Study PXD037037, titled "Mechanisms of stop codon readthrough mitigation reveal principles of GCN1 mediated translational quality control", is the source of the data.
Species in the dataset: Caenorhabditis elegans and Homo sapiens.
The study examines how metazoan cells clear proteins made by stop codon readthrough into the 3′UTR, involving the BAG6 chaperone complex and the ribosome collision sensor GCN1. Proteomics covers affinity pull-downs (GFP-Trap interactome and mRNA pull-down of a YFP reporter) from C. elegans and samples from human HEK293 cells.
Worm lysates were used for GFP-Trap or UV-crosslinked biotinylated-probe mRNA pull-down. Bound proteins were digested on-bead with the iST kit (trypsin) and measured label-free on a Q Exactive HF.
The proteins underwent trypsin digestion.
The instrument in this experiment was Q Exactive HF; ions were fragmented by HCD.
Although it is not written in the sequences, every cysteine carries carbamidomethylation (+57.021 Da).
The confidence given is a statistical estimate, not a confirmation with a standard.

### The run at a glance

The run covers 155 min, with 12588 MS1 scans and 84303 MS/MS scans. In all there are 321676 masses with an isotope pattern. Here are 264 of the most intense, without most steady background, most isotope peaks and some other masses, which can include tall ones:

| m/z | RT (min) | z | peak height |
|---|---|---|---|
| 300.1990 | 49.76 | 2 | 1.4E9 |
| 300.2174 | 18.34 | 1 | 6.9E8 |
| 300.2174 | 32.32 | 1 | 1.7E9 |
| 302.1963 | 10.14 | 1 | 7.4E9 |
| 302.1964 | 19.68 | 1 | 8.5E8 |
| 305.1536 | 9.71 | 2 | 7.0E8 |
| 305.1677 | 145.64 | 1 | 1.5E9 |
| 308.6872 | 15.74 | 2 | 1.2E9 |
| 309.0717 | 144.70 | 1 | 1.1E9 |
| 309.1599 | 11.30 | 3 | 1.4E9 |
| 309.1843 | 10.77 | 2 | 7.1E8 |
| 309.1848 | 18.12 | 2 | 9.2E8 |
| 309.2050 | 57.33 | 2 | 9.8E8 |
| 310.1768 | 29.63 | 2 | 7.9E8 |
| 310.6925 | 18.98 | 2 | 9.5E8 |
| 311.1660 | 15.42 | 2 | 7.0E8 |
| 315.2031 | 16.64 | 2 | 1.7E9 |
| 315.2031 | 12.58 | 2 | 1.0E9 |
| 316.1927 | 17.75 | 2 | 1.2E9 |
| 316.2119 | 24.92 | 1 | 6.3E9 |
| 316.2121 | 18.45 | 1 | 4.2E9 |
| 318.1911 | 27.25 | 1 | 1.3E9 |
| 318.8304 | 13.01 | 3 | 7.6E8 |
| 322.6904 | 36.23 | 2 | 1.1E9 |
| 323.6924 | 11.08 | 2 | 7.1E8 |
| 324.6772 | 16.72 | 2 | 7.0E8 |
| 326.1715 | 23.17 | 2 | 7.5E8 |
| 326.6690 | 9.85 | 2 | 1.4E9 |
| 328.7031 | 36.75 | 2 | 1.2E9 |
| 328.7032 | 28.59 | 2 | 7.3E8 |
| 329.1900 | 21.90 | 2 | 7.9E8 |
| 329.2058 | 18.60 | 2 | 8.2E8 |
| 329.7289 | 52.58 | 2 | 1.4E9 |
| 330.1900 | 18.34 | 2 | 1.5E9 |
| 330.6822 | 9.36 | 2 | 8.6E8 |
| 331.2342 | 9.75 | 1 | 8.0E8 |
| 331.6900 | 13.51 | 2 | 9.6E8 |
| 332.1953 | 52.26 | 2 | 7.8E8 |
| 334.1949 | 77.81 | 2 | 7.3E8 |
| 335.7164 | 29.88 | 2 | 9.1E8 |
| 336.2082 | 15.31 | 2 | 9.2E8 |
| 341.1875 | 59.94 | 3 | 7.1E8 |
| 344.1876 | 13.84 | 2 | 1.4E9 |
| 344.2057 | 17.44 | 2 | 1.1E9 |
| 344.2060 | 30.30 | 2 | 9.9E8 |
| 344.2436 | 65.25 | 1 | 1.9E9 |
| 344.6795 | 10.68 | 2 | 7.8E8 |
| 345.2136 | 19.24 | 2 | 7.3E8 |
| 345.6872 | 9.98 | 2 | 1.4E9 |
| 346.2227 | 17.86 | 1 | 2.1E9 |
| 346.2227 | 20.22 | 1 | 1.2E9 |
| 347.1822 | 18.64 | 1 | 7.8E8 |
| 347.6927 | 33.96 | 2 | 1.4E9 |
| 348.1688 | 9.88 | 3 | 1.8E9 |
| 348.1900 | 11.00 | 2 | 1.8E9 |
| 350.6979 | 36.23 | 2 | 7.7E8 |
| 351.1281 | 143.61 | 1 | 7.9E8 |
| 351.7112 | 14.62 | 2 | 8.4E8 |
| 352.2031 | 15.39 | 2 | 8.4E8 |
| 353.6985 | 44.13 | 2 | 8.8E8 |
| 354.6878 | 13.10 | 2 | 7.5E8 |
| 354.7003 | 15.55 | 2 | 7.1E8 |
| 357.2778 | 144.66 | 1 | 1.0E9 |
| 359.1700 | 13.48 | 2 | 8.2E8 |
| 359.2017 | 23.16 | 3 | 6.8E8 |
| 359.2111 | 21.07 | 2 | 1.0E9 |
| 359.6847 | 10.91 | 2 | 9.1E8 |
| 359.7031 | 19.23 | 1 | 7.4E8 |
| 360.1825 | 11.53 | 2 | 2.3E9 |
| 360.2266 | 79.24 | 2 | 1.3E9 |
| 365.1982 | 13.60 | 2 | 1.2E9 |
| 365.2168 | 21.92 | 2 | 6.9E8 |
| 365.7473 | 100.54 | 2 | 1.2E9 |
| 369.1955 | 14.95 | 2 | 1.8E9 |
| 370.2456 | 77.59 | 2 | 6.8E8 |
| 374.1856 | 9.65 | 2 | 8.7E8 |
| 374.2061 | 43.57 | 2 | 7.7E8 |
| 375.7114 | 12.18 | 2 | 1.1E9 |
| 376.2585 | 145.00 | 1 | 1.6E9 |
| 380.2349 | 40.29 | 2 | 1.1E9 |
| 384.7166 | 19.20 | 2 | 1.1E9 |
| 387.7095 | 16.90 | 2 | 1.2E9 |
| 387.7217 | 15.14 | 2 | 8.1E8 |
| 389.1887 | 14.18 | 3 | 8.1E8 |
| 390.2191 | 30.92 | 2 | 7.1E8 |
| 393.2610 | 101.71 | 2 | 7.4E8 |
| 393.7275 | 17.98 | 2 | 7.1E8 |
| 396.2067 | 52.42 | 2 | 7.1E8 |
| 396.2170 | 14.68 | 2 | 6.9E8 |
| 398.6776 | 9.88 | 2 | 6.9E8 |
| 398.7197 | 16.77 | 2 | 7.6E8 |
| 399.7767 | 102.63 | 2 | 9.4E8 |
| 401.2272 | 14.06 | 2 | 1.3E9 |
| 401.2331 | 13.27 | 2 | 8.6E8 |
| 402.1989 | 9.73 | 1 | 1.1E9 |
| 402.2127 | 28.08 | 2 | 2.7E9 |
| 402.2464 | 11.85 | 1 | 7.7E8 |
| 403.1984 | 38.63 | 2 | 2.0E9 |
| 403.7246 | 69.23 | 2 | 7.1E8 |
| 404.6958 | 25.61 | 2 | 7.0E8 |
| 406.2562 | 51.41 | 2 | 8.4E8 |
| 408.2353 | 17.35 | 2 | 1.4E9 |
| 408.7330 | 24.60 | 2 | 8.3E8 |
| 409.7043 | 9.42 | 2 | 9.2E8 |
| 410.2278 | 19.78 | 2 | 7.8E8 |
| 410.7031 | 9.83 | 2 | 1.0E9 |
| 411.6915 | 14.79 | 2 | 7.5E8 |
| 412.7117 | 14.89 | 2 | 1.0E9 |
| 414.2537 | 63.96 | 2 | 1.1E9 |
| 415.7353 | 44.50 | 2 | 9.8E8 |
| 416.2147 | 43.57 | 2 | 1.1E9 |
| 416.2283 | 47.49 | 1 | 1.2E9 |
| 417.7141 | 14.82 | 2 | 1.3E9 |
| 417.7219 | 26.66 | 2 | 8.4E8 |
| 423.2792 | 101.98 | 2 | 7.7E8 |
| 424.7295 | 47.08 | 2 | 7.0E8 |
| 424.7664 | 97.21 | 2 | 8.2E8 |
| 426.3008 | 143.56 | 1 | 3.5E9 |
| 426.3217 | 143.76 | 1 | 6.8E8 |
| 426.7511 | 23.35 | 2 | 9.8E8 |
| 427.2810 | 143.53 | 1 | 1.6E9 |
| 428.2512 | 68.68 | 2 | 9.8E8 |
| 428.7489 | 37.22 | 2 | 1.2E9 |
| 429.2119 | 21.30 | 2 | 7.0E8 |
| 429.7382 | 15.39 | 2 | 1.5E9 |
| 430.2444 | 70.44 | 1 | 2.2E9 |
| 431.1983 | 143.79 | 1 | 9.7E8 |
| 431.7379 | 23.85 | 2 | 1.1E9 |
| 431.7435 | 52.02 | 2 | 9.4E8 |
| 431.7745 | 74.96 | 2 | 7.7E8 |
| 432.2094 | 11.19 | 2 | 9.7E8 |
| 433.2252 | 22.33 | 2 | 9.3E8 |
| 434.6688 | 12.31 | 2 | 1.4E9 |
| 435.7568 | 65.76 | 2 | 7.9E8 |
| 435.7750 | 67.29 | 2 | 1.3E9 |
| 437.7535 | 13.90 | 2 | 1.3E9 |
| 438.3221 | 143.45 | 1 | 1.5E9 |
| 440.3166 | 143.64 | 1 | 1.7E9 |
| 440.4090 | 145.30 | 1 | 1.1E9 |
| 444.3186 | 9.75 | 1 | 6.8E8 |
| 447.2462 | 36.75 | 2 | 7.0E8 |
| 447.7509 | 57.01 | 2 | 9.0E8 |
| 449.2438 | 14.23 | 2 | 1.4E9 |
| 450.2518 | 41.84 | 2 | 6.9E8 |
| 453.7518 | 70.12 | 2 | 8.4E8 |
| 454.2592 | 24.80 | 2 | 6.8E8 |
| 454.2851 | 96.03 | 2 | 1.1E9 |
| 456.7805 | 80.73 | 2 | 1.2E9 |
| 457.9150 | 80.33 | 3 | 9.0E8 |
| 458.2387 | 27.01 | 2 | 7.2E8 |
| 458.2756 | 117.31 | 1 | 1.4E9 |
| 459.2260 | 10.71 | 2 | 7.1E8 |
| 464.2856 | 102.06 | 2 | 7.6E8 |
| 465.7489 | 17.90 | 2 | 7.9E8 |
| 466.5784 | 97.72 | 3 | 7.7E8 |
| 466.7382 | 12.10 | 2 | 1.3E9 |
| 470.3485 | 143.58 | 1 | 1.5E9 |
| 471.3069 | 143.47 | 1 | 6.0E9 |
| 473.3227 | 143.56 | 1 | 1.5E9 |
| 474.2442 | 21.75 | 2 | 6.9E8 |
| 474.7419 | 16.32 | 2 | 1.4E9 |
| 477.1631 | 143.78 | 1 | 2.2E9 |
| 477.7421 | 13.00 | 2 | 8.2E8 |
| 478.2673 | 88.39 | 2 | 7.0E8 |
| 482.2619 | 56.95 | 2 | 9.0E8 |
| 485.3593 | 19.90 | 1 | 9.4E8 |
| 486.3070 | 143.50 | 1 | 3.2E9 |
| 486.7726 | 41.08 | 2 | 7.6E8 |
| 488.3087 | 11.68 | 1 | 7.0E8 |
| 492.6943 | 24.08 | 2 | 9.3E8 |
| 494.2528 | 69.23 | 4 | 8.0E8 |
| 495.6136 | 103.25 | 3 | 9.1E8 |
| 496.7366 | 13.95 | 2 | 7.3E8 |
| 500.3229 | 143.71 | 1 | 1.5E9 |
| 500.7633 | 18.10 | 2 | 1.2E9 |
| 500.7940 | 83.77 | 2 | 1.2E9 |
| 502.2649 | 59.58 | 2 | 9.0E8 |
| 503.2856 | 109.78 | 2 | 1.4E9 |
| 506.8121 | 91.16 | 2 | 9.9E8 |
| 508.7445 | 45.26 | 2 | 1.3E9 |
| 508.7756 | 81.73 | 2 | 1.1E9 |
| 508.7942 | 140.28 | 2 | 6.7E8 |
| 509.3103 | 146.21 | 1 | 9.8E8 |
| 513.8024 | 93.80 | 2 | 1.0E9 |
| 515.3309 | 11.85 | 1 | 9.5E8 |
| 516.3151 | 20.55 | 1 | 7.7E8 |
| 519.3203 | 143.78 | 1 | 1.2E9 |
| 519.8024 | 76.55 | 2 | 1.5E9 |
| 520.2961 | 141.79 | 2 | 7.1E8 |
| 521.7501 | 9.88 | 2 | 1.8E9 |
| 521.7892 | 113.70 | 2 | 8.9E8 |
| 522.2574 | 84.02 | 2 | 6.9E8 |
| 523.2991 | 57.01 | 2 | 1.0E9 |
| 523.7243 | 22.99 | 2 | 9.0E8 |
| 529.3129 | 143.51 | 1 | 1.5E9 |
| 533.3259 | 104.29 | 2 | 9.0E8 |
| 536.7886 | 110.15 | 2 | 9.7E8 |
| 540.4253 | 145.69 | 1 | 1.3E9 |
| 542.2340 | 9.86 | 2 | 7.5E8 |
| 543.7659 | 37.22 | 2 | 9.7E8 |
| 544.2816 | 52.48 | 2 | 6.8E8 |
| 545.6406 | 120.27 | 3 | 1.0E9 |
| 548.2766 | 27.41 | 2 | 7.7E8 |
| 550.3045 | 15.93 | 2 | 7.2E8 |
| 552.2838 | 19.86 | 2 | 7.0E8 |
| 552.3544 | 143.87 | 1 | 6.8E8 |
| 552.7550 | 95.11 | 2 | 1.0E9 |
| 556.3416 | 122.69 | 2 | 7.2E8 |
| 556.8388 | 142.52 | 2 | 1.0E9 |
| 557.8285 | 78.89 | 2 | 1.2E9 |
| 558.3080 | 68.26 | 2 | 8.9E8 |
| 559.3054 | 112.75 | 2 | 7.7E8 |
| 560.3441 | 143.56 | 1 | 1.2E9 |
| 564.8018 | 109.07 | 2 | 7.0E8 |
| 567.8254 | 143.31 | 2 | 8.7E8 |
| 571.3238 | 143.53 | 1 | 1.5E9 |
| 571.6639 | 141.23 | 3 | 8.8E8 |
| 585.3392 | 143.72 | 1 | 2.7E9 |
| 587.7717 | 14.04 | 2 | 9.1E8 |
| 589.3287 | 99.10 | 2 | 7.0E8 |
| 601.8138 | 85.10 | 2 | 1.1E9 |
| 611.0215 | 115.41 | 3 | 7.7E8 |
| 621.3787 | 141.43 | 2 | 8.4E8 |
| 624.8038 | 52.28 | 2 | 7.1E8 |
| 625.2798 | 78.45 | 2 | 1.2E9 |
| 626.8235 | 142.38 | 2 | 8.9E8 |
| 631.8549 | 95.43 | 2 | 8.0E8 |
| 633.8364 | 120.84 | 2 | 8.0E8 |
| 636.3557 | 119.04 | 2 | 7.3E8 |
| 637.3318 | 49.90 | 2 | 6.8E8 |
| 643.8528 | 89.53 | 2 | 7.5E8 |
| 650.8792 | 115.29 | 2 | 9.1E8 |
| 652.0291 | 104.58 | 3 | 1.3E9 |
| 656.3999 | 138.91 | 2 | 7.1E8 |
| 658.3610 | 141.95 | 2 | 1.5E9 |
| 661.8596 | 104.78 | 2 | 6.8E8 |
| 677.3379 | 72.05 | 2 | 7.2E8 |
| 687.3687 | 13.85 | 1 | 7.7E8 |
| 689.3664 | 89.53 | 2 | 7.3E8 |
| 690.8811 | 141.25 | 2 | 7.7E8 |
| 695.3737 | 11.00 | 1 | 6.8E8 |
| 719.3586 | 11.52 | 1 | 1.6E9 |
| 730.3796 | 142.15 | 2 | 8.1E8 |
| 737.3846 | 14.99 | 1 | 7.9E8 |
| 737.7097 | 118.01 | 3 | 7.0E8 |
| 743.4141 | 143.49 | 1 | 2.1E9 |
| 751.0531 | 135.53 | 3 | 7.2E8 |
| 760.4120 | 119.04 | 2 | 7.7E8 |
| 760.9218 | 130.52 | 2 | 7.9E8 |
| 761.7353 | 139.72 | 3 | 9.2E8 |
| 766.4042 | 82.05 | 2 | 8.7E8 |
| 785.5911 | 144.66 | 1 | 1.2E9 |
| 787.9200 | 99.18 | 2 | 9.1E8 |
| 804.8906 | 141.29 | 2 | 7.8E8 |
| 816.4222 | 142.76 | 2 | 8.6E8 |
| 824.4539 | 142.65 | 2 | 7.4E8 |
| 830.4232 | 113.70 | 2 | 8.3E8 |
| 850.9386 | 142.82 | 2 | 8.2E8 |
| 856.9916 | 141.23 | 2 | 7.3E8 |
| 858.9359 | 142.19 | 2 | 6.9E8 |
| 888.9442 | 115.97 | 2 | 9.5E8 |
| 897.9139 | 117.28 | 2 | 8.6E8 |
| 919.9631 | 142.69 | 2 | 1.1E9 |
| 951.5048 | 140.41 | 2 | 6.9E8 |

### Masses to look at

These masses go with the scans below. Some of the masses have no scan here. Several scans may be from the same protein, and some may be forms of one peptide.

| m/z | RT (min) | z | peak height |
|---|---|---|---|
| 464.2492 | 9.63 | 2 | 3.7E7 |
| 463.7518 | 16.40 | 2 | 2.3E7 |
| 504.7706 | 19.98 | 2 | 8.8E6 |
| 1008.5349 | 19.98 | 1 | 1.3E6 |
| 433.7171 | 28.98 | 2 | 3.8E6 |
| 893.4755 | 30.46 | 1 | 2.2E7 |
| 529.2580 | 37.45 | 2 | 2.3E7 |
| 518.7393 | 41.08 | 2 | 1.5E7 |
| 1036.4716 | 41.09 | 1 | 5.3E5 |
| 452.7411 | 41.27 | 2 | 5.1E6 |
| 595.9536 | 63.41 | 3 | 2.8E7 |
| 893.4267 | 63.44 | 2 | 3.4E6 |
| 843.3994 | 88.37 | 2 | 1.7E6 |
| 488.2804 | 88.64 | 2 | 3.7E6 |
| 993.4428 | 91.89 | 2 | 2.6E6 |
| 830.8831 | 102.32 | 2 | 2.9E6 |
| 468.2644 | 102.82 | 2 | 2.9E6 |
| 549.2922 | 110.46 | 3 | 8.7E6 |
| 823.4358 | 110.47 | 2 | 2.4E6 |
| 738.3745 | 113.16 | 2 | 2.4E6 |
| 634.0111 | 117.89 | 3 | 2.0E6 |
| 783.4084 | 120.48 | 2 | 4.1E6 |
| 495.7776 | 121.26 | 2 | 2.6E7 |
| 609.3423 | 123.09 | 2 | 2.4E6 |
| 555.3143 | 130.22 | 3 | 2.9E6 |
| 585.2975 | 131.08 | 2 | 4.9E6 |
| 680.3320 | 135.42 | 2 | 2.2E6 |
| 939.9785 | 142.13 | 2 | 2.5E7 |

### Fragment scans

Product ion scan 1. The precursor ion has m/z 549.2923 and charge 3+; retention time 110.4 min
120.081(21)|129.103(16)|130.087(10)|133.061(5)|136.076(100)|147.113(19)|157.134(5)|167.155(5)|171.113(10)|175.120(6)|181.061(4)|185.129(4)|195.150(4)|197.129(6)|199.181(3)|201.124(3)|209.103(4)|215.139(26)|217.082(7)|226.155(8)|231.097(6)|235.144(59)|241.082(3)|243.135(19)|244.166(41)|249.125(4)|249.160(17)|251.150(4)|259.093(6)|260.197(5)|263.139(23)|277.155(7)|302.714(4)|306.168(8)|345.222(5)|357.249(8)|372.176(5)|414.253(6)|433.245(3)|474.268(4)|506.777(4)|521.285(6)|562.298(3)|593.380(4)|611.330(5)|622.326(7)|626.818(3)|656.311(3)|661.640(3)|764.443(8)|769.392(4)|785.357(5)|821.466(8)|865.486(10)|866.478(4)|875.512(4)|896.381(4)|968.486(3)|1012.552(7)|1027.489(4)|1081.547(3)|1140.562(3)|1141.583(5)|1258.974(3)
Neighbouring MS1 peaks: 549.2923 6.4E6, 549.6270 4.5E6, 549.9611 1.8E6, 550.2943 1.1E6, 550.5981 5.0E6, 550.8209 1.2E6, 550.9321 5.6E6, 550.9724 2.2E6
Candidate: VYLEEFTGNHVLPK
Confidence: 99%
From: Flavin-containing monooxygenase (fmo-1, G5EDP6)
Identified fragments: 120.081 -> imm(F); 129.103 -> y1-H2O; 130.087 -> y1-NH3; 136.076 -> imm(Y); 147.113 -> y1; 215.139 -> internal-LE-CO; 226.155 -> y2-H2O; 231.097 -> internal-EE-CO; 235.144 -> a2; 241.082 -> internal-EE-H2O; 243.135 -> internal-LE; 244.166 -> y2; 249.125 -> internal-FT; 249.160 -> internal-YL-CO; 259.093 -> internal-EE; 263.139 -> b2; 277.155 -> internal-YL; 357.249 -> y3; 372.176 -> internal-LEE; 433.245 -> y8 2+; 506.777 -> y9 2+; 562.298 -> y10-H2O 2+; 593.380 -> y5; 626.818 -> y11-H2O 2+; 764.443 -> y7; 865.486 -> y8; 1012.552 -> y9; 1141.583 -> y10

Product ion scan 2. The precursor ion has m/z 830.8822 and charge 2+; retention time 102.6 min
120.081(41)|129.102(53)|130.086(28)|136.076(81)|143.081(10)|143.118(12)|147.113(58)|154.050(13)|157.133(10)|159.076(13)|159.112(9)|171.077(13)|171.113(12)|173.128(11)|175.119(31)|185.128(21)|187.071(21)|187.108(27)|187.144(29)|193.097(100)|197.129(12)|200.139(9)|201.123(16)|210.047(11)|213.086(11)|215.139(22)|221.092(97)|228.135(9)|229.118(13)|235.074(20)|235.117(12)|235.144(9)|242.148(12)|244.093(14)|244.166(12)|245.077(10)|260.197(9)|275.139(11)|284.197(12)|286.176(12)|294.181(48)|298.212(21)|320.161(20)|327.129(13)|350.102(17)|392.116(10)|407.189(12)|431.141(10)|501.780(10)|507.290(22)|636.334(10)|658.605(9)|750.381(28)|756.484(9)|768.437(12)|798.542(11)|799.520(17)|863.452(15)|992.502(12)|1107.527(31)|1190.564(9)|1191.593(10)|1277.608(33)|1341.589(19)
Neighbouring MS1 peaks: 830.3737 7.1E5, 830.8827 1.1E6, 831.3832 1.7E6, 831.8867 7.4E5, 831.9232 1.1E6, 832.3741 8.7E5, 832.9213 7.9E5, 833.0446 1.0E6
Candidate: GYVSM(ox)DELNENVFK
Confidence: 99%
From: Methyltransf_11 domain-containing protein (CELE_K04A8.1, Q94259)
Identified fragments: 120.081 -> imm(F); 129.102 -> y1-H2O; 130.086 -> y1-NH3; 136.076 -> imm(Y); 147.113 -> y1; 159.112 -> internal-VS-CO; 187.108 -> internal-VS; 193.097 -> a2; 200.139 -> internal-LN-CO; 221.092 -> b2; 228.135 -> internal-LN; 235.074 -> internal-SM(ox); 244.093 -> internal-NE; 245.077 -> internal-DE; 294.181 -> y2; 320.161 -> b3; 350.102 -> internal-SM(ox)D; 407.189 -> b4; 507.290 -> y4; 636.334 -> y5; 750.381 -> y6; 863.452 -> y7; 992.502 -> y8; 1107.527 -> y9; 1190.564 -> y10-CH4SO; 1341.589 -> y11

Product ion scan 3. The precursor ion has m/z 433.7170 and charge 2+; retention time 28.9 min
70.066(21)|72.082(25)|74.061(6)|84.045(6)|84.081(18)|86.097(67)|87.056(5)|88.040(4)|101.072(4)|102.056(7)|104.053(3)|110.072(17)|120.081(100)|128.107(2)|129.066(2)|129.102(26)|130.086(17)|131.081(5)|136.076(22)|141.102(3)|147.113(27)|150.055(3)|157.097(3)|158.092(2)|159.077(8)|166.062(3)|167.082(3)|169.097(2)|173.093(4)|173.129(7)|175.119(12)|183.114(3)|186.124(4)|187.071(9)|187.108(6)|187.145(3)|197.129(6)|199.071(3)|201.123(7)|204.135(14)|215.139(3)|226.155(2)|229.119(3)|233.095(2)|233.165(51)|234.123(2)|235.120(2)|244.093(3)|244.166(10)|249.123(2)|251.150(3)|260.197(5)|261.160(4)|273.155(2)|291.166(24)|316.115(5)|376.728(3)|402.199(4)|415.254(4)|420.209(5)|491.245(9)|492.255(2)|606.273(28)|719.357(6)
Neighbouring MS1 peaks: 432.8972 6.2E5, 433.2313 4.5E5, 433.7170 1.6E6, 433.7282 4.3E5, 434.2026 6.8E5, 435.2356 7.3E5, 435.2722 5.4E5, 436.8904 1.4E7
Candidate: FIDAESGK
Confidence: 99%
From: Elongator complex protein 1 (elpc-1, Q9N595)
Identified fragments: 84.045 -> imm(E-H2O); 84.081 -> imm(K-NH3); 86.097 -> imm(L/I); 88.040 -> imm(D); 102.056 -> imm(E); 120.081 -> imm(F); 129.102 -> y1-H2O; 130.086 -> y1-NH3; 147.113 -> y1; 159.077 -> internal-DA-CO; 186.124 -> y2-H2O; 187.071 -> internal-DA; 187.108 -> y2-NH3; 201.123 -> internal-ID-CO; 204.135 -> y2; 229.119 -> internal-ID; 233.165 -> a2; 261.160 -> b2; 273.155 -> y3-H2O; 291.166 -> y3; 316.115 -> internal-DAE; 402.199 -> y4-H2O; 420.209 -> y4; 491.245 -> y5; 606.273 -> y6; 719.357 -> y7

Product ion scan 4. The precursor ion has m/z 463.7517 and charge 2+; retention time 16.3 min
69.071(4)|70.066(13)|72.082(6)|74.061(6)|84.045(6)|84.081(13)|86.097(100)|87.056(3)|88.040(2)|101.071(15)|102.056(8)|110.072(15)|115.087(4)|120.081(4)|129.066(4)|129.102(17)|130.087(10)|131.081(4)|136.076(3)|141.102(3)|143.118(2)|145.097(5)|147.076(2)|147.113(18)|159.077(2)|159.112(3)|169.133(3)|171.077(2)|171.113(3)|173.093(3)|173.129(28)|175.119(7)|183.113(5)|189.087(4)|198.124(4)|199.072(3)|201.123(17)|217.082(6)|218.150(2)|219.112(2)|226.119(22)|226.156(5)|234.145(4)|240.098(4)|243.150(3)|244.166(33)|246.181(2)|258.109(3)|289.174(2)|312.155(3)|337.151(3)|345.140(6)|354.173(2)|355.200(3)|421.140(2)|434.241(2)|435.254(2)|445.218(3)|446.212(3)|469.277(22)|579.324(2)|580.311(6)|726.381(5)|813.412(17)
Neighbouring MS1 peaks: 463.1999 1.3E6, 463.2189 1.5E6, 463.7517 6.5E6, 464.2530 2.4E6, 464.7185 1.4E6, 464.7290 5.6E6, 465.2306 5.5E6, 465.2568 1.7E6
Candidate: ISEQPQPK
Confidence: 99%
From: Methyltransf_11 domain-containing protein (CELE_K04A8.1, Q94259)
Identified fragments: 70.066 -> imm(P); 84.045 -> imm(E-H2O); 84.081 -> imm(K-NH3); 86.097 -> imm(L/I); 101.071 -> imm(Q); 102.056 -> imm(E); 129.102 -> y1-H2O; 130.087 -> y1-NH3; 147.113 -> y1; 173.129 -> a2; 183.113 -> b2-H2O; 189.087 -> internal-SE-CO; 198.124 -> internal-QP-CO; 199.072 -> internal-SE-H2O; 201.123 -> b2; 217.082 -> internal-SE; 226.119 -> internal-QP; 226.156 -> y2-H2O; 240.098 -> internal-EQ-H2O; 244.166 -> y2; 258.109 -> internal-EQ; 312.155 -> b3-H2O; 345.140 -> internal-SEQ; 355.200 -> y3-NH3; 469.277 -> y4; 580.311 -> y5-NH3; 726.381 -> y6; 813.412 -> y7

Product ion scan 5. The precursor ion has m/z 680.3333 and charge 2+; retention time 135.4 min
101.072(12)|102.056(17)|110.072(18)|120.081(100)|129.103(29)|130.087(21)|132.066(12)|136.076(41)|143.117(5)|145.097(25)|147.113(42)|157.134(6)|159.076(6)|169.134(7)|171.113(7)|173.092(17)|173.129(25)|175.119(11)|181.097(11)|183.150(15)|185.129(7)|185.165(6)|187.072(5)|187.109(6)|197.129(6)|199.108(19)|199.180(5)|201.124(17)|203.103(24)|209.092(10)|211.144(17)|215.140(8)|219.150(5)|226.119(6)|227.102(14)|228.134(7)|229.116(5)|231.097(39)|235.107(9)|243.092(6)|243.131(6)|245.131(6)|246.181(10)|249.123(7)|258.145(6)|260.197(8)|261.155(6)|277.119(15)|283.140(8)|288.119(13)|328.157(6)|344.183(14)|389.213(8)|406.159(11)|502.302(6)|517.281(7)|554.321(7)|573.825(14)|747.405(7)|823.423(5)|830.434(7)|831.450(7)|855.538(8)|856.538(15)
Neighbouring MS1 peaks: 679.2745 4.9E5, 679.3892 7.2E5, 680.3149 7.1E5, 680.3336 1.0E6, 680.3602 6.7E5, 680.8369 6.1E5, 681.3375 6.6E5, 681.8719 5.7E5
Candidate: TADFSGYW(ox)GVLK
Confidence: 30%
Close rivals: none of these, probability 70%
From: LEM protein 2 (lem-2, Q9XTB5), if the peptide is right
Identified fragments: 120.081 -> imm(F); 129.103 -> y1-H2O; 130.087 -> y1-NH3; 136.076 -> imm(Y); 145.097 -> a2; 147.113 -> y1; 173.092 -> b2; 260.197 -> y2; 288.119 -> b3

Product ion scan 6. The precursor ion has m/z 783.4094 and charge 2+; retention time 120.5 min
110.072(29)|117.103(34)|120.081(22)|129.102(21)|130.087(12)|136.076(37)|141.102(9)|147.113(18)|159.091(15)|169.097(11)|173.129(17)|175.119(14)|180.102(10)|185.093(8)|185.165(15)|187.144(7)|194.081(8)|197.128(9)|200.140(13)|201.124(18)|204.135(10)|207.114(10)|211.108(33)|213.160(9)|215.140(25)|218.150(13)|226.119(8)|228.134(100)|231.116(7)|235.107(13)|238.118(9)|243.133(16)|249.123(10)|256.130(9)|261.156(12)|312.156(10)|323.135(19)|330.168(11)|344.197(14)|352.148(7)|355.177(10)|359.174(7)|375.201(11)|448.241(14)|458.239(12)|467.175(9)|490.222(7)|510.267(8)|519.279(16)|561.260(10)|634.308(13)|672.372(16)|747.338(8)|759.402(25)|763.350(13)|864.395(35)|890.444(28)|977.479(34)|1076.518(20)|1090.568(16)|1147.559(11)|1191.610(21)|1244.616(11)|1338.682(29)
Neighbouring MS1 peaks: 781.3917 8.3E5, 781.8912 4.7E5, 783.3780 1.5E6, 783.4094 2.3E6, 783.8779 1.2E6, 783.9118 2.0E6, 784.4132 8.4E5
Candidate: VQFTLLTEDATEAK
Confidence: 99%
From: Probable phosphorylase b kinase regulatory subunit alpha (C14B9.8, P34335)
Identified fragments: 120.081 -> imm(F); 129.102 -> y1-H2O; 130.087 -> y1-NH3; 147.113 -> y1; 187.144 -> internal-TL-CO; 197.128 -> internal-TL-H2O; 200.140 -> a2; 201.124 -> y2-NH3; 211.108 -> b2-NH3; 215.140 -> internal-TL; 218.150 -> y2; 228.134 -> b2; 249.123 -> internal-FT; 330.168 -> y3-NH3; 375.201 -> b3; 448.241 -> y4; 458.239 -> b4-H2O; 519.279 -> y5; 634.308 -> y6; 763.350 -> y7; 864.395 -> y8; 977.479 -> y9; 1090.568 -> y10; 1191.610 -> y11; 1338.682 -> y12

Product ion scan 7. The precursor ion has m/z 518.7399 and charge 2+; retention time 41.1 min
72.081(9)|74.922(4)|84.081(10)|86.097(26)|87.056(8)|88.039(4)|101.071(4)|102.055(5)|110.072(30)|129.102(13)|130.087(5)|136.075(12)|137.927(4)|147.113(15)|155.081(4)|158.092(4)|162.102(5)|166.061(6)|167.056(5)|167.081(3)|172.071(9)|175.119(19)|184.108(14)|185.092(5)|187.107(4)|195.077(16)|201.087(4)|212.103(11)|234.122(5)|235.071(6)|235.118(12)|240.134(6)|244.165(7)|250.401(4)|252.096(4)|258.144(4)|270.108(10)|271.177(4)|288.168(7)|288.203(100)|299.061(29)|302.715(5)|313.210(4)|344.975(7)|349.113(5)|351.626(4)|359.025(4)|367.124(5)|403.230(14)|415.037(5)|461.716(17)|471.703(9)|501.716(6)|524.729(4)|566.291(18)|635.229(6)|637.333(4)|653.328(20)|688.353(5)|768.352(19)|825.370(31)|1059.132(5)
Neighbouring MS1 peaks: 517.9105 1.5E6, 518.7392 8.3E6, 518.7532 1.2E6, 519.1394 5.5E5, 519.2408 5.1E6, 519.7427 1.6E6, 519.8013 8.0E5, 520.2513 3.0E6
Candidate: NPGDSYDLR
Confidence: 99%
From: LEM protein 2 (lem-2, Q9XTB5)
Identified fragments: 86.097 -> imm(L/I); 87.056 -> a1; 88.039 -> imm(D); 136.075 -> imm(Y); 155.081 -> internal-PG; 158.092 -> y1-NH3; 175.119 -> y1; 184.108 -> a2; 195.077 -> b2-NH3; 212.103 -> b2; 252.096 -> b3-NH3; 270.108 -> internal-PGD; 271.177 -> y2-NH3; 288.203 -> y2; 367.124 -> b4-NH3; 403.230 -> y3; 461.716 -> y8 2+; 566.291 -> y4; 635.229 -> internal-PGDSYD; 653.328 -> y5; 768.352 -> y6; 825.370 -> y7

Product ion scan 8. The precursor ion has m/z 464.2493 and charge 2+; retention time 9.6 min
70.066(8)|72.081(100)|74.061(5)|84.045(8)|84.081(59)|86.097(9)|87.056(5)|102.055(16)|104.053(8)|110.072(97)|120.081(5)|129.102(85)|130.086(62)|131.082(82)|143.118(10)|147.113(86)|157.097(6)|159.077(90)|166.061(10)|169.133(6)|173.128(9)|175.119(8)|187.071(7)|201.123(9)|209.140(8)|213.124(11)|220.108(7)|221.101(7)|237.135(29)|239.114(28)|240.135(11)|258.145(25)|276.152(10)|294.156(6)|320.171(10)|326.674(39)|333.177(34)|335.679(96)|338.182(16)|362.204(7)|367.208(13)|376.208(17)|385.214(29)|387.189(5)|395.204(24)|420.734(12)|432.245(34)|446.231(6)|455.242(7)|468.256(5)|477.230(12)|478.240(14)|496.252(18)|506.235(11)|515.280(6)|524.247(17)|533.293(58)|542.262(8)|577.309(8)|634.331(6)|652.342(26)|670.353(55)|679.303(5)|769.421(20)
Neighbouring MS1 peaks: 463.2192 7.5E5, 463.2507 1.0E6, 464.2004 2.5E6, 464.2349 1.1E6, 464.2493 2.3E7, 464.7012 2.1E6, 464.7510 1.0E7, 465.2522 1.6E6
Candidate: KEHVSAEK
Confidence: 75%
Close rivals: EHKEKEK, probability 5%; none of these, probability 20%
The evidence is split between these peptides.
From: Probable phosphorylase b kinase regulatory subunit alpha (C14B9.8, P34335), if the peptide is right
Identified fragments (first sequence): 72.081 -> imm(V); 84.045 -> imm(E-H2O); 84.081 -> imm(K-NH3); 102.055 -> imm(E); 110.072 -> imm(H); 129.102 -> y1-H2O; 130.086 -> y1-NH3; 131.082 -> internal-SA-CO; 147.113 -> y1; 159.077 -> internal-SA; 209.140 -> internal-HV-CO; 237.135 -> internal-HV; 240.135 -> b2-H2O; 258.145 -> b2; 276.152 -> y2; 326.674 -> b6 2+; 335.679 -> y6 2+; 367.208 -> a3; 387.189 -> internal-VSAE; 395.204 -> b3; 455.242 -> parent-H2O 2+; 515.280 -> y5-H2O; 533.293 -> y5; 634.331 -> b6-H2O; 652.342 -> b6; 670.353 -> y6

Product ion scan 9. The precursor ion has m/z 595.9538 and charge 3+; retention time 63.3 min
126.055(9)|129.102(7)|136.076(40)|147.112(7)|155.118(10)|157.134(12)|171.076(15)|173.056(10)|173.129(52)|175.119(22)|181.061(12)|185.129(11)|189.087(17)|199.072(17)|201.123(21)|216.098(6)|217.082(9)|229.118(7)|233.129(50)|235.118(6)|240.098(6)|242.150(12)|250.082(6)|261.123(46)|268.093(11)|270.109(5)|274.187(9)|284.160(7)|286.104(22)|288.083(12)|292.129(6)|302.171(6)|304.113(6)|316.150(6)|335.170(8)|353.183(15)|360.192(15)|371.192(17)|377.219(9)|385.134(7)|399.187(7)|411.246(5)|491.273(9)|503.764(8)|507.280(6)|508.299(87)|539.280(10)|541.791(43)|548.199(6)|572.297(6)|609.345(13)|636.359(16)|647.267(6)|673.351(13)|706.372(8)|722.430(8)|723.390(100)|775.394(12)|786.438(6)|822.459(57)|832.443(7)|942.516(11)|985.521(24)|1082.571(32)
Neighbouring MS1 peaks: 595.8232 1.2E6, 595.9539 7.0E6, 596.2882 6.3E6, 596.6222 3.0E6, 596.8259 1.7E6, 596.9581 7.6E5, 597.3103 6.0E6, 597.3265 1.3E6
Candidate: ESSIDGDPYVSQPHVR
Confidence: 99%
From: LEM protein 2 (lem-2, Q9XTB5)
Identified fragments: 136.076 -> imm(Y); 173.056 -> internal-DG; 173.129 -> internal-SI-CO; 175.119 -> y1; 189.087 -> a2; 199.072 -> b2-H2O; 201.123 -> internal-SI; 216.098 -> internal-SQ; 217.082 -> b2; 229.118 -> internal-ID; 233.129 -> internal-PY-CO; 235.118 -> internal-PH; 261.123 -> internal-PY; 270.109 -> internal-GDP; 274.187 -> y2; 286.104 -> b3-H2O; 288.083 -> internal-DGD; 304.113 -> b3; 316.150 -> internal-SID; 360.192 -> internal-PYV; 385.134 -> internal-DGDP; 399.187 -> b4-H2O; 411.246 -> y3; 491.273 -> y4-NH3; 508.299 -> y4; 541.791 -> y9 2+; 636.359 -> y5; 723.390 -> y6; 822.459 -> y7; 985.521 -> y8; 1082.571 -> y9

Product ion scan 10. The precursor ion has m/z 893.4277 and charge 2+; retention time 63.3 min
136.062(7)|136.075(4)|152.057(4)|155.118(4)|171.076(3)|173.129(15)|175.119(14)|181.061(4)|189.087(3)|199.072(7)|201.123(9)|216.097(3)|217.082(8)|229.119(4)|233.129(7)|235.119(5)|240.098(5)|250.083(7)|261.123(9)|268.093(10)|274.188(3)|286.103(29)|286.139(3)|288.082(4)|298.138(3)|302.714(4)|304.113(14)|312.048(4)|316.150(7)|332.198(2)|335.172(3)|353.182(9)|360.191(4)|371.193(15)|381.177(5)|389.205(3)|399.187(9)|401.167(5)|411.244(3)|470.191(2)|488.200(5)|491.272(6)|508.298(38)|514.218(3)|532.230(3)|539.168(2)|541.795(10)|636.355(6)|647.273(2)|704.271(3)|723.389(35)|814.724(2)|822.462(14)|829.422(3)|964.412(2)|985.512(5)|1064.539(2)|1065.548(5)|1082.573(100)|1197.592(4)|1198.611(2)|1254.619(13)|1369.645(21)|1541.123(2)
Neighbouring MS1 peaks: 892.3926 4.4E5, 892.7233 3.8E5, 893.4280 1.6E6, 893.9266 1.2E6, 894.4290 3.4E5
The same neutral mass as scan 9, in a different charge state and at about the same time. The peaks in common include scan 9's y3, y4, y5, y6, y7, y8, y9 and y9 2+.
Candidate: ESSIDGDPYVSQPHVR
Confidence: 99%
From: LEM protein 2 (lem-2, Q9XTB5)
Identified fragments: 136.075 -> imm(Y); 173.129 -> internal-SI-CO; 175.119 -> y1; 189.087 -> a2; 199.072 -> b2-H2O; 201.123 -> internal-SI; 216.097 -> internal-SQ; 217.082 -> b2; 229.119 -> internal-ID; 233.129 -> internal-PY-CO; 235.119 -> internal-PH; 261.123 -> internal-PY; 274.188 -> y2; 286.103 -> b3-H2O; 286.139 -> internal-IDG; 288.082 -> internal-DGD; 298.138 -> internal-SID-H2O; 304.113 -> b3; 316.150 -> internal-SID; 360.191 -> internal-PYV; 399.187 -> b4-H2O; 401.167 -> internal-IDGD; 411.244 -> y3; 491.272 -> y4-NH3; 508.298 -> y4; 514.218 -> b5-H2O; 532.230 -> b5; 541.795 -> y9 2+; 636.355 -> y5; 704.271 -> b7; 723.389 -> y6; 822.462 -> y7; 985.512 -> y8; 1065.548 -> y9-NH3; 1082.573 -> y9; 1197.592 -> y10; 1254.619 -> y11; 1369.645 -> y12

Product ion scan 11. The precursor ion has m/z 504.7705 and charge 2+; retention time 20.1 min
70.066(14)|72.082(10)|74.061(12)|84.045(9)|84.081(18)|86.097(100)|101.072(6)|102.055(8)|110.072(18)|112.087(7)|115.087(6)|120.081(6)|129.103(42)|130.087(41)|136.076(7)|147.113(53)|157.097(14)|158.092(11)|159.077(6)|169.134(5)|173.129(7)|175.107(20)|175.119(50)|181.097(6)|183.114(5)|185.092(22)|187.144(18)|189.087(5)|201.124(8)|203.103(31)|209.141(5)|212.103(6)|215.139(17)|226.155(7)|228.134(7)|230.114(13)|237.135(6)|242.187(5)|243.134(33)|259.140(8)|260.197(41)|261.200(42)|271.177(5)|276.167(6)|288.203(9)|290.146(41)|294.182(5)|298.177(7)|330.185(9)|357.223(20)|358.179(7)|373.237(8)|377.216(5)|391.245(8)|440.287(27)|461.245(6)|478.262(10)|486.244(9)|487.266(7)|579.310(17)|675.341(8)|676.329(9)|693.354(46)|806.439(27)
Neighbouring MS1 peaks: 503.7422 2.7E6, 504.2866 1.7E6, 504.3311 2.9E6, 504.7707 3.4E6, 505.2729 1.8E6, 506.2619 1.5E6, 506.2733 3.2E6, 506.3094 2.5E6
Candidate: TTINTTTTR
Confidence: 99%
From: LEM protein 2 (lem-2, Q9XTB5)
Identified fragments: 74.061 -> a1; 86.097 -> imm(L/I); 112.087 -> imm(R-NH3); 158.092 -> y1-NH3; 175.107 -> a2; 175.119 -> y1; 185.092 -> b2-H2O; 203.103 -> b2; 259.140 -> y2-NH3; 276.167 -> y2; 298.177 -> b3-H2O; 377.216 -> y3; 478.262 -> y4; 579.310 -> y5; 675.341 -> y6-H2O; 676.329 -> y6-NH3; 693.354 -> y6; 806.439 -> y7

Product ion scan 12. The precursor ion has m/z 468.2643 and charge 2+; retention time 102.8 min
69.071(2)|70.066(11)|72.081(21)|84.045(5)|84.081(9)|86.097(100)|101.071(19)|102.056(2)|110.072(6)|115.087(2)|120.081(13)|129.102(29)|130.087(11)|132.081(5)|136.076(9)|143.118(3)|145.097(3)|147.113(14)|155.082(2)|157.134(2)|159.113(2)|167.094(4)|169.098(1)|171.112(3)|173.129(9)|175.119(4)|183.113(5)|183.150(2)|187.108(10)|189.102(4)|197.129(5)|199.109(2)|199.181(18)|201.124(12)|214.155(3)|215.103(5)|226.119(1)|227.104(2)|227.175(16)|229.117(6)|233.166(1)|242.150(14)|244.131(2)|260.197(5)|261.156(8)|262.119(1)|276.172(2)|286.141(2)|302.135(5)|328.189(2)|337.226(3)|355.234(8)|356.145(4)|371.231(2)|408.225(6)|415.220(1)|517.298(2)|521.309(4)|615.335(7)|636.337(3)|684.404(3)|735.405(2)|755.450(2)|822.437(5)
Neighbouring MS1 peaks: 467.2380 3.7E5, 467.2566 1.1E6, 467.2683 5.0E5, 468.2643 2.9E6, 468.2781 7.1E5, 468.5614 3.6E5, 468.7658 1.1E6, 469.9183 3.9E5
Candidate: ISVDIFNK
Confidence: 99%
From: Papilin (mlt-11, B9WRT9)
Identified fragments: 72.081 -> imm(V); 84.081 -> imm(K-NH3); 86.097 -> imm(L/I); 120.081 -> imm(F); 129.102 -> y1-H2O; 130.087 -> y1-NH3; 147.113 -> y1; 159.113 -> internal-SV-CO; 169.098 -> internal-SV-H2O; 173.129 -> a2; 183.113 -> b2-H2O; 187.108 -> internal-SV; 201.124 -> b2; 215.103 -> internal-VD; 229.117 -> internal-DI; 244.131 -> y2-NH3; 261.156 -> y2; 262.119 -> internal-FN; 302.135 -> internal-SVD; 328.189 -> internal-VDI; 408.225 -> y3; 415.220 -> b4; 521.309 -> y4; 636.337 -> y5; 735.405 -> y6; 822.437 -> y7

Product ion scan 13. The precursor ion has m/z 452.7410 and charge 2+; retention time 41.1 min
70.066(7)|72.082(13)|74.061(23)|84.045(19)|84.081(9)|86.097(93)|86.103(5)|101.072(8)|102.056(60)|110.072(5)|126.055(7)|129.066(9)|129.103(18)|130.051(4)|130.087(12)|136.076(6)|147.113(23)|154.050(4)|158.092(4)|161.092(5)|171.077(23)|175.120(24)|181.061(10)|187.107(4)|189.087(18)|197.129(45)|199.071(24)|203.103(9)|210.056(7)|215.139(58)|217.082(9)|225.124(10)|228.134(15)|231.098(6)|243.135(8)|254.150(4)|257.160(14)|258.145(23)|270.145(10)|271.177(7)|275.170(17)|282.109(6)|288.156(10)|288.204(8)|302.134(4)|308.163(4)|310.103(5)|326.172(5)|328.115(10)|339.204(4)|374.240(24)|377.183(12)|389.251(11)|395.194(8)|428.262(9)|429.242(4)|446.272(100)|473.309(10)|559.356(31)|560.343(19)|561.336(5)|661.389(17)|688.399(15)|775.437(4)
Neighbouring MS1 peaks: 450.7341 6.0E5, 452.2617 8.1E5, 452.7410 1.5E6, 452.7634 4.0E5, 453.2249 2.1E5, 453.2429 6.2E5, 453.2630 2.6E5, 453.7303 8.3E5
Candidate: ESEIGTLR
Confidence: 99%
From: Nematode cuticle collagen N-terminal domain-containing protein (col-42, Q8I4C0)
Identified fragments: 74.061 -> imm(T); 84.045 -> imm(E-H2O); 86.097 -> imm(L/I); 102.056 -> a1; 158.092 -> y1-NH3; 175.120 -> y1; 189.087 -> a2; 197.129 -> internal-TL-H2O; 199.071 -> b2-H2O; 215.139 -> internal-TL; 217.082 -> b2; 271.177 -> y2-NH3; 288.204 -> y2; 328.115 -> b3-H2O; 389.251 -> y3; 428.262 -> y4-H2O; 429.242 -> y4-NH3; 446.272 -> y4; 559.356 -> y5; 688.399 -> y6; 775.437 -> y7
Probably co-isolated: ELTSVVQK, 2+, precursor 452.26. Ions: 147.113 -> y1; 243.135 -> b2; 275.170 -> y2; 374.240 -> y3; 473.309 -> y4; 560.343 -> y5; 661.389 -> y6

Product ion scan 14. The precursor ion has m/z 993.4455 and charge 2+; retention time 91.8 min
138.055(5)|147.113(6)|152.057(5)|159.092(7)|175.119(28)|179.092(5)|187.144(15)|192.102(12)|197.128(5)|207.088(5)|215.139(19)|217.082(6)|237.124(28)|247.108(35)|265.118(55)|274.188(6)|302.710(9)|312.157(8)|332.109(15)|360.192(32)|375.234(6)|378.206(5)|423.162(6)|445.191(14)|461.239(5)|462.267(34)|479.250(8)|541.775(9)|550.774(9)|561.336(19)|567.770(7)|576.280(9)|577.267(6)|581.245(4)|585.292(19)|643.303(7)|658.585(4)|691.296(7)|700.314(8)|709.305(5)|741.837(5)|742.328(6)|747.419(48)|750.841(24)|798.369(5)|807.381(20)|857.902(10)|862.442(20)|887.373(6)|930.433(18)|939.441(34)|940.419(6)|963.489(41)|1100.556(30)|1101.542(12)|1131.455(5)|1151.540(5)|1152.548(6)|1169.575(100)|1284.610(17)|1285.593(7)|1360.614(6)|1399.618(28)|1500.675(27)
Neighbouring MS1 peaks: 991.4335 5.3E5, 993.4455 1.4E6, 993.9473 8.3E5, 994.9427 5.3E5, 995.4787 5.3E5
Candidate: unidentified

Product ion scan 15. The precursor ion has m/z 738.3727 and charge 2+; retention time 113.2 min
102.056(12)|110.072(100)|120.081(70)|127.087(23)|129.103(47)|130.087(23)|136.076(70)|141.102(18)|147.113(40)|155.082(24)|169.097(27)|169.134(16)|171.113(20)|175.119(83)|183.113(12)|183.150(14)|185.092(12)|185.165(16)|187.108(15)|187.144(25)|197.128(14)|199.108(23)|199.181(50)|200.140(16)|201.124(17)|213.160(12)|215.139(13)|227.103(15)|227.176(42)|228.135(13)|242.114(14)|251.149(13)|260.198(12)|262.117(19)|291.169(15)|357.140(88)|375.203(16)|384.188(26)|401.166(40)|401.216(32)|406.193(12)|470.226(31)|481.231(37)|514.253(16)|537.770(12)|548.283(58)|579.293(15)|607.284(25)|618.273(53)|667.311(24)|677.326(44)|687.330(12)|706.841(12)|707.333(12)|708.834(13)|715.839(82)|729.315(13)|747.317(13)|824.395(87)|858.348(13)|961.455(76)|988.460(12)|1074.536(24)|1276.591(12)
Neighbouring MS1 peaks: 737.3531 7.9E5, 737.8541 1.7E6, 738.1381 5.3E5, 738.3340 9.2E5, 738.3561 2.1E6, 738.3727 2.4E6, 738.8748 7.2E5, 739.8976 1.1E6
Candidate: ILFNLQEPDDSGK
Confidence: 99%
From: Protein EFR3 homolog (efr-3, Q09263)
Identified fragments: 102.056 -> imm(E); 120.081 -> imm(F); 129.103 -> y1-H2O; 130.087 -> y1-NH3; 147.113 -> y1; 187.108 -> y2-NH3; 199.181 -> a2; 227.176 -> b2; 291.169 -> y3; 406.193 -> y4; 618.273 -> y6; 747.317 -> y7; 858.348 -> y8-NH3; 988.460 -> y9

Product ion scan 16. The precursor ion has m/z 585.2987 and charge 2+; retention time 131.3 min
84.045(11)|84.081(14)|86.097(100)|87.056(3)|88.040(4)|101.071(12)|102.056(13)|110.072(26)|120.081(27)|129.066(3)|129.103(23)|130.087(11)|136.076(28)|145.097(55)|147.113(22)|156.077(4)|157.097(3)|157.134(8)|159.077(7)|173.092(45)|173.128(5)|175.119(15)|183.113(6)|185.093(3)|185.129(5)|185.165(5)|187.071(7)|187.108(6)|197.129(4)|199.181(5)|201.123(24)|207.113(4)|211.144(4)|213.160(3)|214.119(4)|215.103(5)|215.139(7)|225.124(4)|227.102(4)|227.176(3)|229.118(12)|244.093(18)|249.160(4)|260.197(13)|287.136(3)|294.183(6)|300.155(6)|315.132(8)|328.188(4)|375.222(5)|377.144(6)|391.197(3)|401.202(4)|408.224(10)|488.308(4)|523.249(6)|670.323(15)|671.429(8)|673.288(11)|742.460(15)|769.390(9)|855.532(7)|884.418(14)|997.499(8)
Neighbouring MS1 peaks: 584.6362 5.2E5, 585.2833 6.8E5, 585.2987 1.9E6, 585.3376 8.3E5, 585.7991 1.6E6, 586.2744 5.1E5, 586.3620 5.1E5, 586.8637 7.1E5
Candidate: TALDVFDNFK
Confidence: 99%
From: Protein containing ALS2cr12 (ALS2CR12) signature (pals-39, B6EU64)
Identified fragments: 84.081 -> imm(K-NH3); 86.097 -> imm(L/I); 87.056 -> imm(N); 88.040 -> imm(D); 120.081 -> imm(F); 129.103 -> y1-H2O; 130.087 -> y1-NH3; 145.097 -> a2; 147.113 -> y1; 157.134 -> internal-AL-CO; 173.092 -> b2; 185.129 -> internal-AL; 187.108 -> internal-DV-CO; 201.123 -> internal-LD-CO; 215.103 -> internal-DV; 229.118 -> internal-LD; 294.183 -> y2; 300.155 -> internal-ALD; 328.188 -> internal-LDV; 377.144 -> internal-FDN; 391.197 -> y3-NH3; 401.202 -> b4; 408.224 -> y3; 523.249 -> y4; 670.323 -> y5; 769.390 -> y6; 884.418 -> y7; 997.499 -> y8

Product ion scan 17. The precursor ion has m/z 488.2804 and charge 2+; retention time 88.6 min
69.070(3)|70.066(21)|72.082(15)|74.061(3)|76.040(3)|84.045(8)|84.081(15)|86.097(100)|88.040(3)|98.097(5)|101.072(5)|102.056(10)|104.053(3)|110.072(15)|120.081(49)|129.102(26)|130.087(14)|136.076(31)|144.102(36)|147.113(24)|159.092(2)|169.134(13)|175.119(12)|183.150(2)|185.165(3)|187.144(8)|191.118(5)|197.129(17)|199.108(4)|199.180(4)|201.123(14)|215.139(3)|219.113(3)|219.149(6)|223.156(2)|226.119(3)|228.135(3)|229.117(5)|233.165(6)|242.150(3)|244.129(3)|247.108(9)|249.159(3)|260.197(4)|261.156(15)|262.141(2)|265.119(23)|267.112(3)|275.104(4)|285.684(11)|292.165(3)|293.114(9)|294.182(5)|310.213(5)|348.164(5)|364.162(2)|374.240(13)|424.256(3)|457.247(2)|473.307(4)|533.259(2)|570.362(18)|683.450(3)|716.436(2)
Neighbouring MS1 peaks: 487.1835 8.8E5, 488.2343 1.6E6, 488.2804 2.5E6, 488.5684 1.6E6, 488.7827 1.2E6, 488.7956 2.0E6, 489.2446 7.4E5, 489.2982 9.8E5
Candidate: EYLPVLNK
Confidence: 99%
From: Elongator complex protein 1 (elpc-1, Q9N595)
Identified fragments: 70.066 -> imm(P); 72.082 -> imm(V); 84.045 -> imm(E-H2O); 84.081 -> imm(K-NH3); 86.097 -> imm(L/I); 102.056 -> a1; 129.102 -> y1-H2O; 130.087 -> y1-NH3; 136.076 -> imm(Y); 147.113 -> y1; 169.134 -> internal-PV-CO; 197.129 -> internal-PV; 228.135 -> internal-LN; 244.129 -> y2-NH3; 261.156 -> y2; 265.119 -> a2; 275.104 -> b2-H2O; 285.684 -> y5 2+; 293.114 -> b2; 310.213 -> internal-LPV; 374.240 -> y3; 424.256 -> internal-PVLN; 473.307 -> y4; 570.362 -> y5; 683.450 -> y6

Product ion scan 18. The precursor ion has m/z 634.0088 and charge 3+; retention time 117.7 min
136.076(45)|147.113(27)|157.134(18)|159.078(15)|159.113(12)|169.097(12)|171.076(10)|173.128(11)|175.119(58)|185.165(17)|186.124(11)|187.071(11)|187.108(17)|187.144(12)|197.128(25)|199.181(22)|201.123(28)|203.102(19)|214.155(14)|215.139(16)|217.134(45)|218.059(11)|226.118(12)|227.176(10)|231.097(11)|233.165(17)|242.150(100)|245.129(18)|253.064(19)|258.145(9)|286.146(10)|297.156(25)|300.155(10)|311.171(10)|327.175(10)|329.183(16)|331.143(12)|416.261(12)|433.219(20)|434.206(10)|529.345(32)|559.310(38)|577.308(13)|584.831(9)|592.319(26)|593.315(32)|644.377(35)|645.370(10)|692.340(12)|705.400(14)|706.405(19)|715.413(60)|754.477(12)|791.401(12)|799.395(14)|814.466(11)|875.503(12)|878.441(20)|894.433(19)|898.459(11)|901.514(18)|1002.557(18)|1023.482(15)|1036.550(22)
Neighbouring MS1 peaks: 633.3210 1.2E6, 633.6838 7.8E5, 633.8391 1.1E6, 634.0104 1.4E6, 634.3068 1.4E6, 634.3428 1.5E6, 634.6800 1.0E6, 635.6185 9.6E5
Candidate: no confident match

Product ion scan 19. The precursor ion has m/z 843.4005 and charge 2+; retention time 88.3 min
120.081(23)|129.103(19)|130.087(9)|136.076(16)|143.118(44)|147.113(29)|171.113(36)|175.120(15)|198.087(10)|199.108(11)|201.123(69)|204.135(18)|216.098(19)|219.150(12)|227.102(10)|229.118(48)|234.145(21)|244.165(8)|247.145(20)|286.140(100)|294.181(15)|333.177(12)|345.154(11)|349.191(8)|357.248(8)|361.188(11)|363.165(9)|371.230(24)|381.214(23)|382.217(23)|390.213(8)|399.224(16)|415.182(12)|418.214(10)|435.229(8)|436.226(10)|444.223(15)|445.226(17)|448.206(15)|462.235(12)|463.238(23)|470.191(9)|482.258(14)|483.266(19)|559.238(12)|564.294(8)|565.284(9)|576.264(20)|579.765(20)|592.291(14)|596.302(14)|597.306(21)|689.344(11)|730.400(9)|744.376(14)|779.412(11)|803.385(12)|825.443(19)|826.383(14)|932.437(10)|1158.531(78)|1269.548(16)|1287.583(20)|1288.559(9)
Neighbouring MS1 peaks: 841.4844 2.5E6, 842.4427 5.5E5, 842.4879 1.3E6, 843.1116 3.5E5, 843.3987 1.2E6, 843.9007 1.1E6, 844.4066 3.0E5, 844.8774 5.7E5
Candidate: DIGIEPEENIQDEGK
Confidence: 99%
From: Uncharacterized protein (C33D9.13, C6KRJ1)
Identified fragments: 129.103 -> y1-H2O; 130.087 -> y1-NH3; 143.118 -> internal-IG-CO; 147.113 -> y1; 171.113 -> internal-IG; 199.108 -> internal-EP-CO; 201.123 -> a2; 204.135 -> y2; 227.102 -> internal-EP; 229.118 -> b2; 286.140 -> b3; 333.177 -> y3; 371.230 -> a4; 381.214 -> b4-H2O; 399.224 -> b4; 448.206 -> y4; 470.191 -> internal-PEEN; 559.238 -> y5-NH3; 576.264 -> y5; 579.765 -> y10 2+; 689.344 -> y6; 803.385 -> y7; 932.437 -> y8; 1158.531 -> y10; 1269.548 -> y11-H2O; 1287.583 -> y11

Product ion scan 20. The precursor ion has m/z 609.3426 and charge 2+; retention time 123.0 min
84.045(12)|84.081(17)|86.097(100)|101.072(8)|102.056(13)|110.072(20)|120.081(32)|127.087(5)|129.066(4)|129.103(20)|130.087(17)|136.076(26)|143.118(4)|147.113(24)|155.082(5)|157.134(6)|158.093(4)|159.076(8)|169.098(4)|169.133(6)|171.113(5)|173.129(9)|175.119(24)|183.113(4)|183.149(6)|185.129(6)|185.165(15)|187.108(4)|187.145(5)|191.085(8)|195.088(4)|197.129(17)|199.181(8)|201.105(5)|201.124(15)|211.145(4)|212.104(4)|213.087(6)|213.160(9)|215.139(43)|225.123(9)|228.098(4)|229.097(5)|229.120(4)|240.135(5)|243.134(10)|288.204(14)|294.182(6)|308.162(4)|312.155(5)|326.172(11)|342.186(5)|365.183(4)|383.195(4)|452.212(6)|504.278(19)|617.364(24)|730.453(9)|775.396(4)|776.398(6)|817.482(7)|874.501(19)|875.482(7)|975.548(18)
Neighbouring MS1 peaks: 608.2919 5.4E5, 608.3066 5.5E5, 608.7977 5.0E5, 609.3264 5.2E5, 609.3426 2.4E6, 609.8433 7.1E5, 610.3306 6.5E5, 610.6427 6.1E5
Candidate: ELTGSILSEIR
Confidence: 99%
From: Protein EFR3 homolog (efr-3, Q09263)
Identified fragments: 84.045 -> imm(E-H2O); 86.097 -> imm(L/I); 102.056 -> a1; 158.093 -> y1-NH3; 159.076 -> internal-TG; 173.129 -> internal-SI-CO; 175.119 -> y1; 183.113 -> internal-SI-H2O; 201.124 -> internal-SI; 215.139 -> a2; 225.123 -> b2-H2O; 243.134 -> b2; 288.204 -> y2; 326.172 -> b3-H2O; 383.195 -> b4-H2O; 504.278 -> y4; 617.364 -> y5; 730.453 -> y6; 817.482 -> y7; 874.501 -> y8; 975.548 -> y9

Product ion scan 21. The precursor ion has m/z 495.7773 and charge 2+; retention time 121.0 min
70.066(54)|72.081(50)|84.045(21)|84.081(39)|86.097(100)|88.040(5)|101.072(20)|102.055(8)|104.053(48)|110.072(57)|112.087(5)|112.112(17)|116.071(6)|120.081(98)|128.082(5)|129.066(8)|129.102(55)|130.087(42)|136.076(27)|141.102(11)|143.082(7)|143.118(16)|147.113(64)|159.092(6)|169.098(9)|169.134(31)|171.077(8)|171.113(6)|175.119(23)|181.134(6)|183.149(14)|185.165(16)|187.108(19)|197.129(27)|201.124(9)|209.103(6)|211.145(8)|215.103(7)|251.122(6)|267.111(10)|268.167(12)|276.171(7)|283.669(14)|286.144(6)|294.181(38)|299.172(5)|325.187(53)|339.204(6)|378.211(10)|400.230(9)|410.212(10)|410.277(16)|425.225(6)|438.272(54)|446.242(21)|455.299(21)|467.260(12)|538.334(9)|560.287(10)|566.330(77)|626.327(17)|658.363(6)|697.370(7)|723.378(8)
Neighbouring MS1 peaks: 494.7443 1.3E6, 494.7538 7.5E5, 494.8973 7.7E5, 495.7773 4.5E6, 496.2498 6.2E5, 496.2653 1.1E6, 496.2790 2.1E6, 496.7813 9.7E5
Candidate: no peptide assigned

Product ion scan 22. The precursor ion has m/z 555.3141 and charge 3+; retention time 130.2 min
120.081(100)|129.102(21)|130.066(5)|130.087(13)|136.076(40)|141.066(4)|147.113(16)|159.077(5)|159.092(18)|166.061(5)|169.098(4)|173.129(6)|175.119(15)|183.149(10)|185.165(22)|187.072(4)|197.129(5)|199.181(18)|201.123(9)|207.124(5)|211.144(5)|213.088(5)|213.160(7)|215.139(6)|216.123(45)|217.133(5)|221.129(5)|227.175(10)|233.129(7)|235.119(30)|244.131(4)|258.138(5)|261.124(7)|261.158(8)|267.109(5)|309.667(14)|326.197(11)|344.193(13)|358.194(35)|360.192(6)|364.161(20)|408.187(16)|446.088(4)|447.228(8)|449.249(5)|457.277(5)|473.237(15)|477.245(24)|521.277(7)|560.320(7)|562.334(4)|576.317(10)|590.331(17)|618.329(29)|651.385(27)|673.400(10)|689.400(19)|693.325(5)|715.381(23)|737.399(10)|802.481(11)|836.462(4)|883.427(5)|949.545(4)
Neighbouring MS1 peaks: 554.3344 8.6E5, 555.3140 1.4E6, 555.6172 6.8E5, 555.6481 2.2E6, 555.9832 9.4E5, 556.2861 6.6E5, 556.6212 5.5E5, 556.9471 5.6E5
Candidate: VIPHELIFPPIGGM(ox)K
Confidence: 99%
From: Major sperm protein (CELE_F42A9.7, Q95ZT8)
Identified fragments: 120.081 -> imm(F); 129.102 -> y1-H2O; 130.087 -> y1-NH3; 147.113 -> y1; 185.165 -> a2; 213.160 -> b2; 309.667 -> y6 2+; 326.197 -> y7-CH4SO 2+; 344.193 -> y4-CH4SO; 358.194 -> y7 2+; 364.161 -> internal-PHE; 408.187 -> y4; 457.277 -> y5-CH4SO; 477.245 -> internal-IPHE; 521.277 -> y5; 576.317 -> b5; 590.331 -> internal-PHELI; 618.329 -> y6; 651.385 -> y7-CH4SO; 689.400 -> b6; 715.381 -> y7; 737.399 -> internal-PHELIF; 802.481 -> b7; 949.545 -> b8

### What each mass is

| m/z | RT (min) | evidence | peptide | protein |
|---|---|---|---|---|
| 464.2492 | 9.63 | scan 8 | KEHVSAEK (uncertain) | C14B9.8, if the peptide is right |
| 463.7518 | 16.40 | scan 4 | ISEQPQPK | Methyltransf_11 domain-containing protein (Q94259) |
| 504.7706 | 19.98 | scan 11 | TTINTTTTR | lem-2 |
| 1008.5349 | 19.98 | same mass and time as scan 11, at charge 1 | TTINTTTTR | lem-2 |
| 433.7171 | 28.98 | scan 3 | FIDAESGK | elpc-1 |
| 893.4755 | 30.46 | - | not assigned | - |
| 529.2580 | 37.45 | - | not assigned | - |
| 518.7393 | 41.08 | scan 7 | NPGDSYDLR | lem-2 |
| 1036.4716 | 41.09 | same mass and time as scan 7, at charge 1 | NPGDSYDLR | lem-2 |
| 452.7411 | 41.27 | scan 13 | ESEIGTLR | col-42 |
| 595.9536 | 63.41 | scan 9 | ESSIDGDPYVSQPHVR | lem-2 |
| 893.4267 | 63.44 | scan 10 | ESSIDGDPYVSQPHVR | lem-2 |
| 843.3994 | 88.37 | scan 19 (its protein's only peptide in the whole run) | DIGIEPEENIQDEGK | C33D9.13 (rests on one peptide) |
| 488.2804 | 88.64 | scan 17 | EYLPVLNK | elpc-1 |
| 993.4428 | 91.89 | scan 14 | not assigned | - |
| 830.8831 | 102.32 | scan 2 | GYVSM(ox)DELNENVFK | Methyltransf_11 domain-containing protein (Q94259) |
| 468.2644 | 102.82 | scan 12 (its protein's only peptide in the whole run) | ISVDIFNK | mlt-11 (rests on one peptide) |
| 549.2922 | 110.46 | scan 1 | VYLEEFTGNHVLPK | fmo-1 |
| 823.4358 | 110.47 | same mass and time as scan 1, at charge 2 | VYLEEFTGNHVLPK | fmo-1 |
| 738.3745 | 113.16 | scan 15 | ILFNLQEPDDSGK | efr-3 |
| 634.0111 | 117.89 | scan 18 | not assigned | - |
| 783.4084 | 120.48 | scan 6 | VQFTLLTEDATEAK | C14B9.8 |
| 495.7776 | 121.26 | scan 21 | not assigned | - |
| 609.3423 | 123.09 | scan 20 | ELTGSILSEIR | efr-3 |
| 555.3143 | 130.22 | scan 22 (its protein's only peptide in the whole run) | VIPHELIFPPIGGM(ox)K | Major sperm protein (Q95ZT8) (rests on one peptide) |
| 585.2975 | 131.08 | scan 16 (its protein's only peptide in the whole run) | TALDVFDNFK | pals-39 (rests on one peptide) |
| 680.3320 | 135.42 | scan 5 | TADFSGYW(ox)GVLK (only a guess) | lem-2, if the peptide is right |
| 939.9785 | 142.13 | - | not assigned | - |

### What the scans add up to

- Scans 2 and 4: 2 peptides of Methyltransf_11 domain-containing protein (CELE_K04A8.1, Q94259). These scans cover residues 69-82 and 116-123 of its 376 residues.
- Scans 3 and 17: 2 peptides of Elongator complex protein 1 (elpc-1, Q9N595). These scans cover residues 587-594 and 808-815 of its 1211 residues.
- Scans 7, 9, 10 and 11: 3 peptides of LEM protein 2 (lem-2, Q9XTB5). These scans cover residues 179-187, 289-297 and 427-442 of its 500 residues. Scan 5 may belong here too.
- Scans 15 and 20: 2 peptides of Protein EFR3 homolog (efr-3, Q09263). These scans cover residues 202-214 and 790-800 of its 859 residues.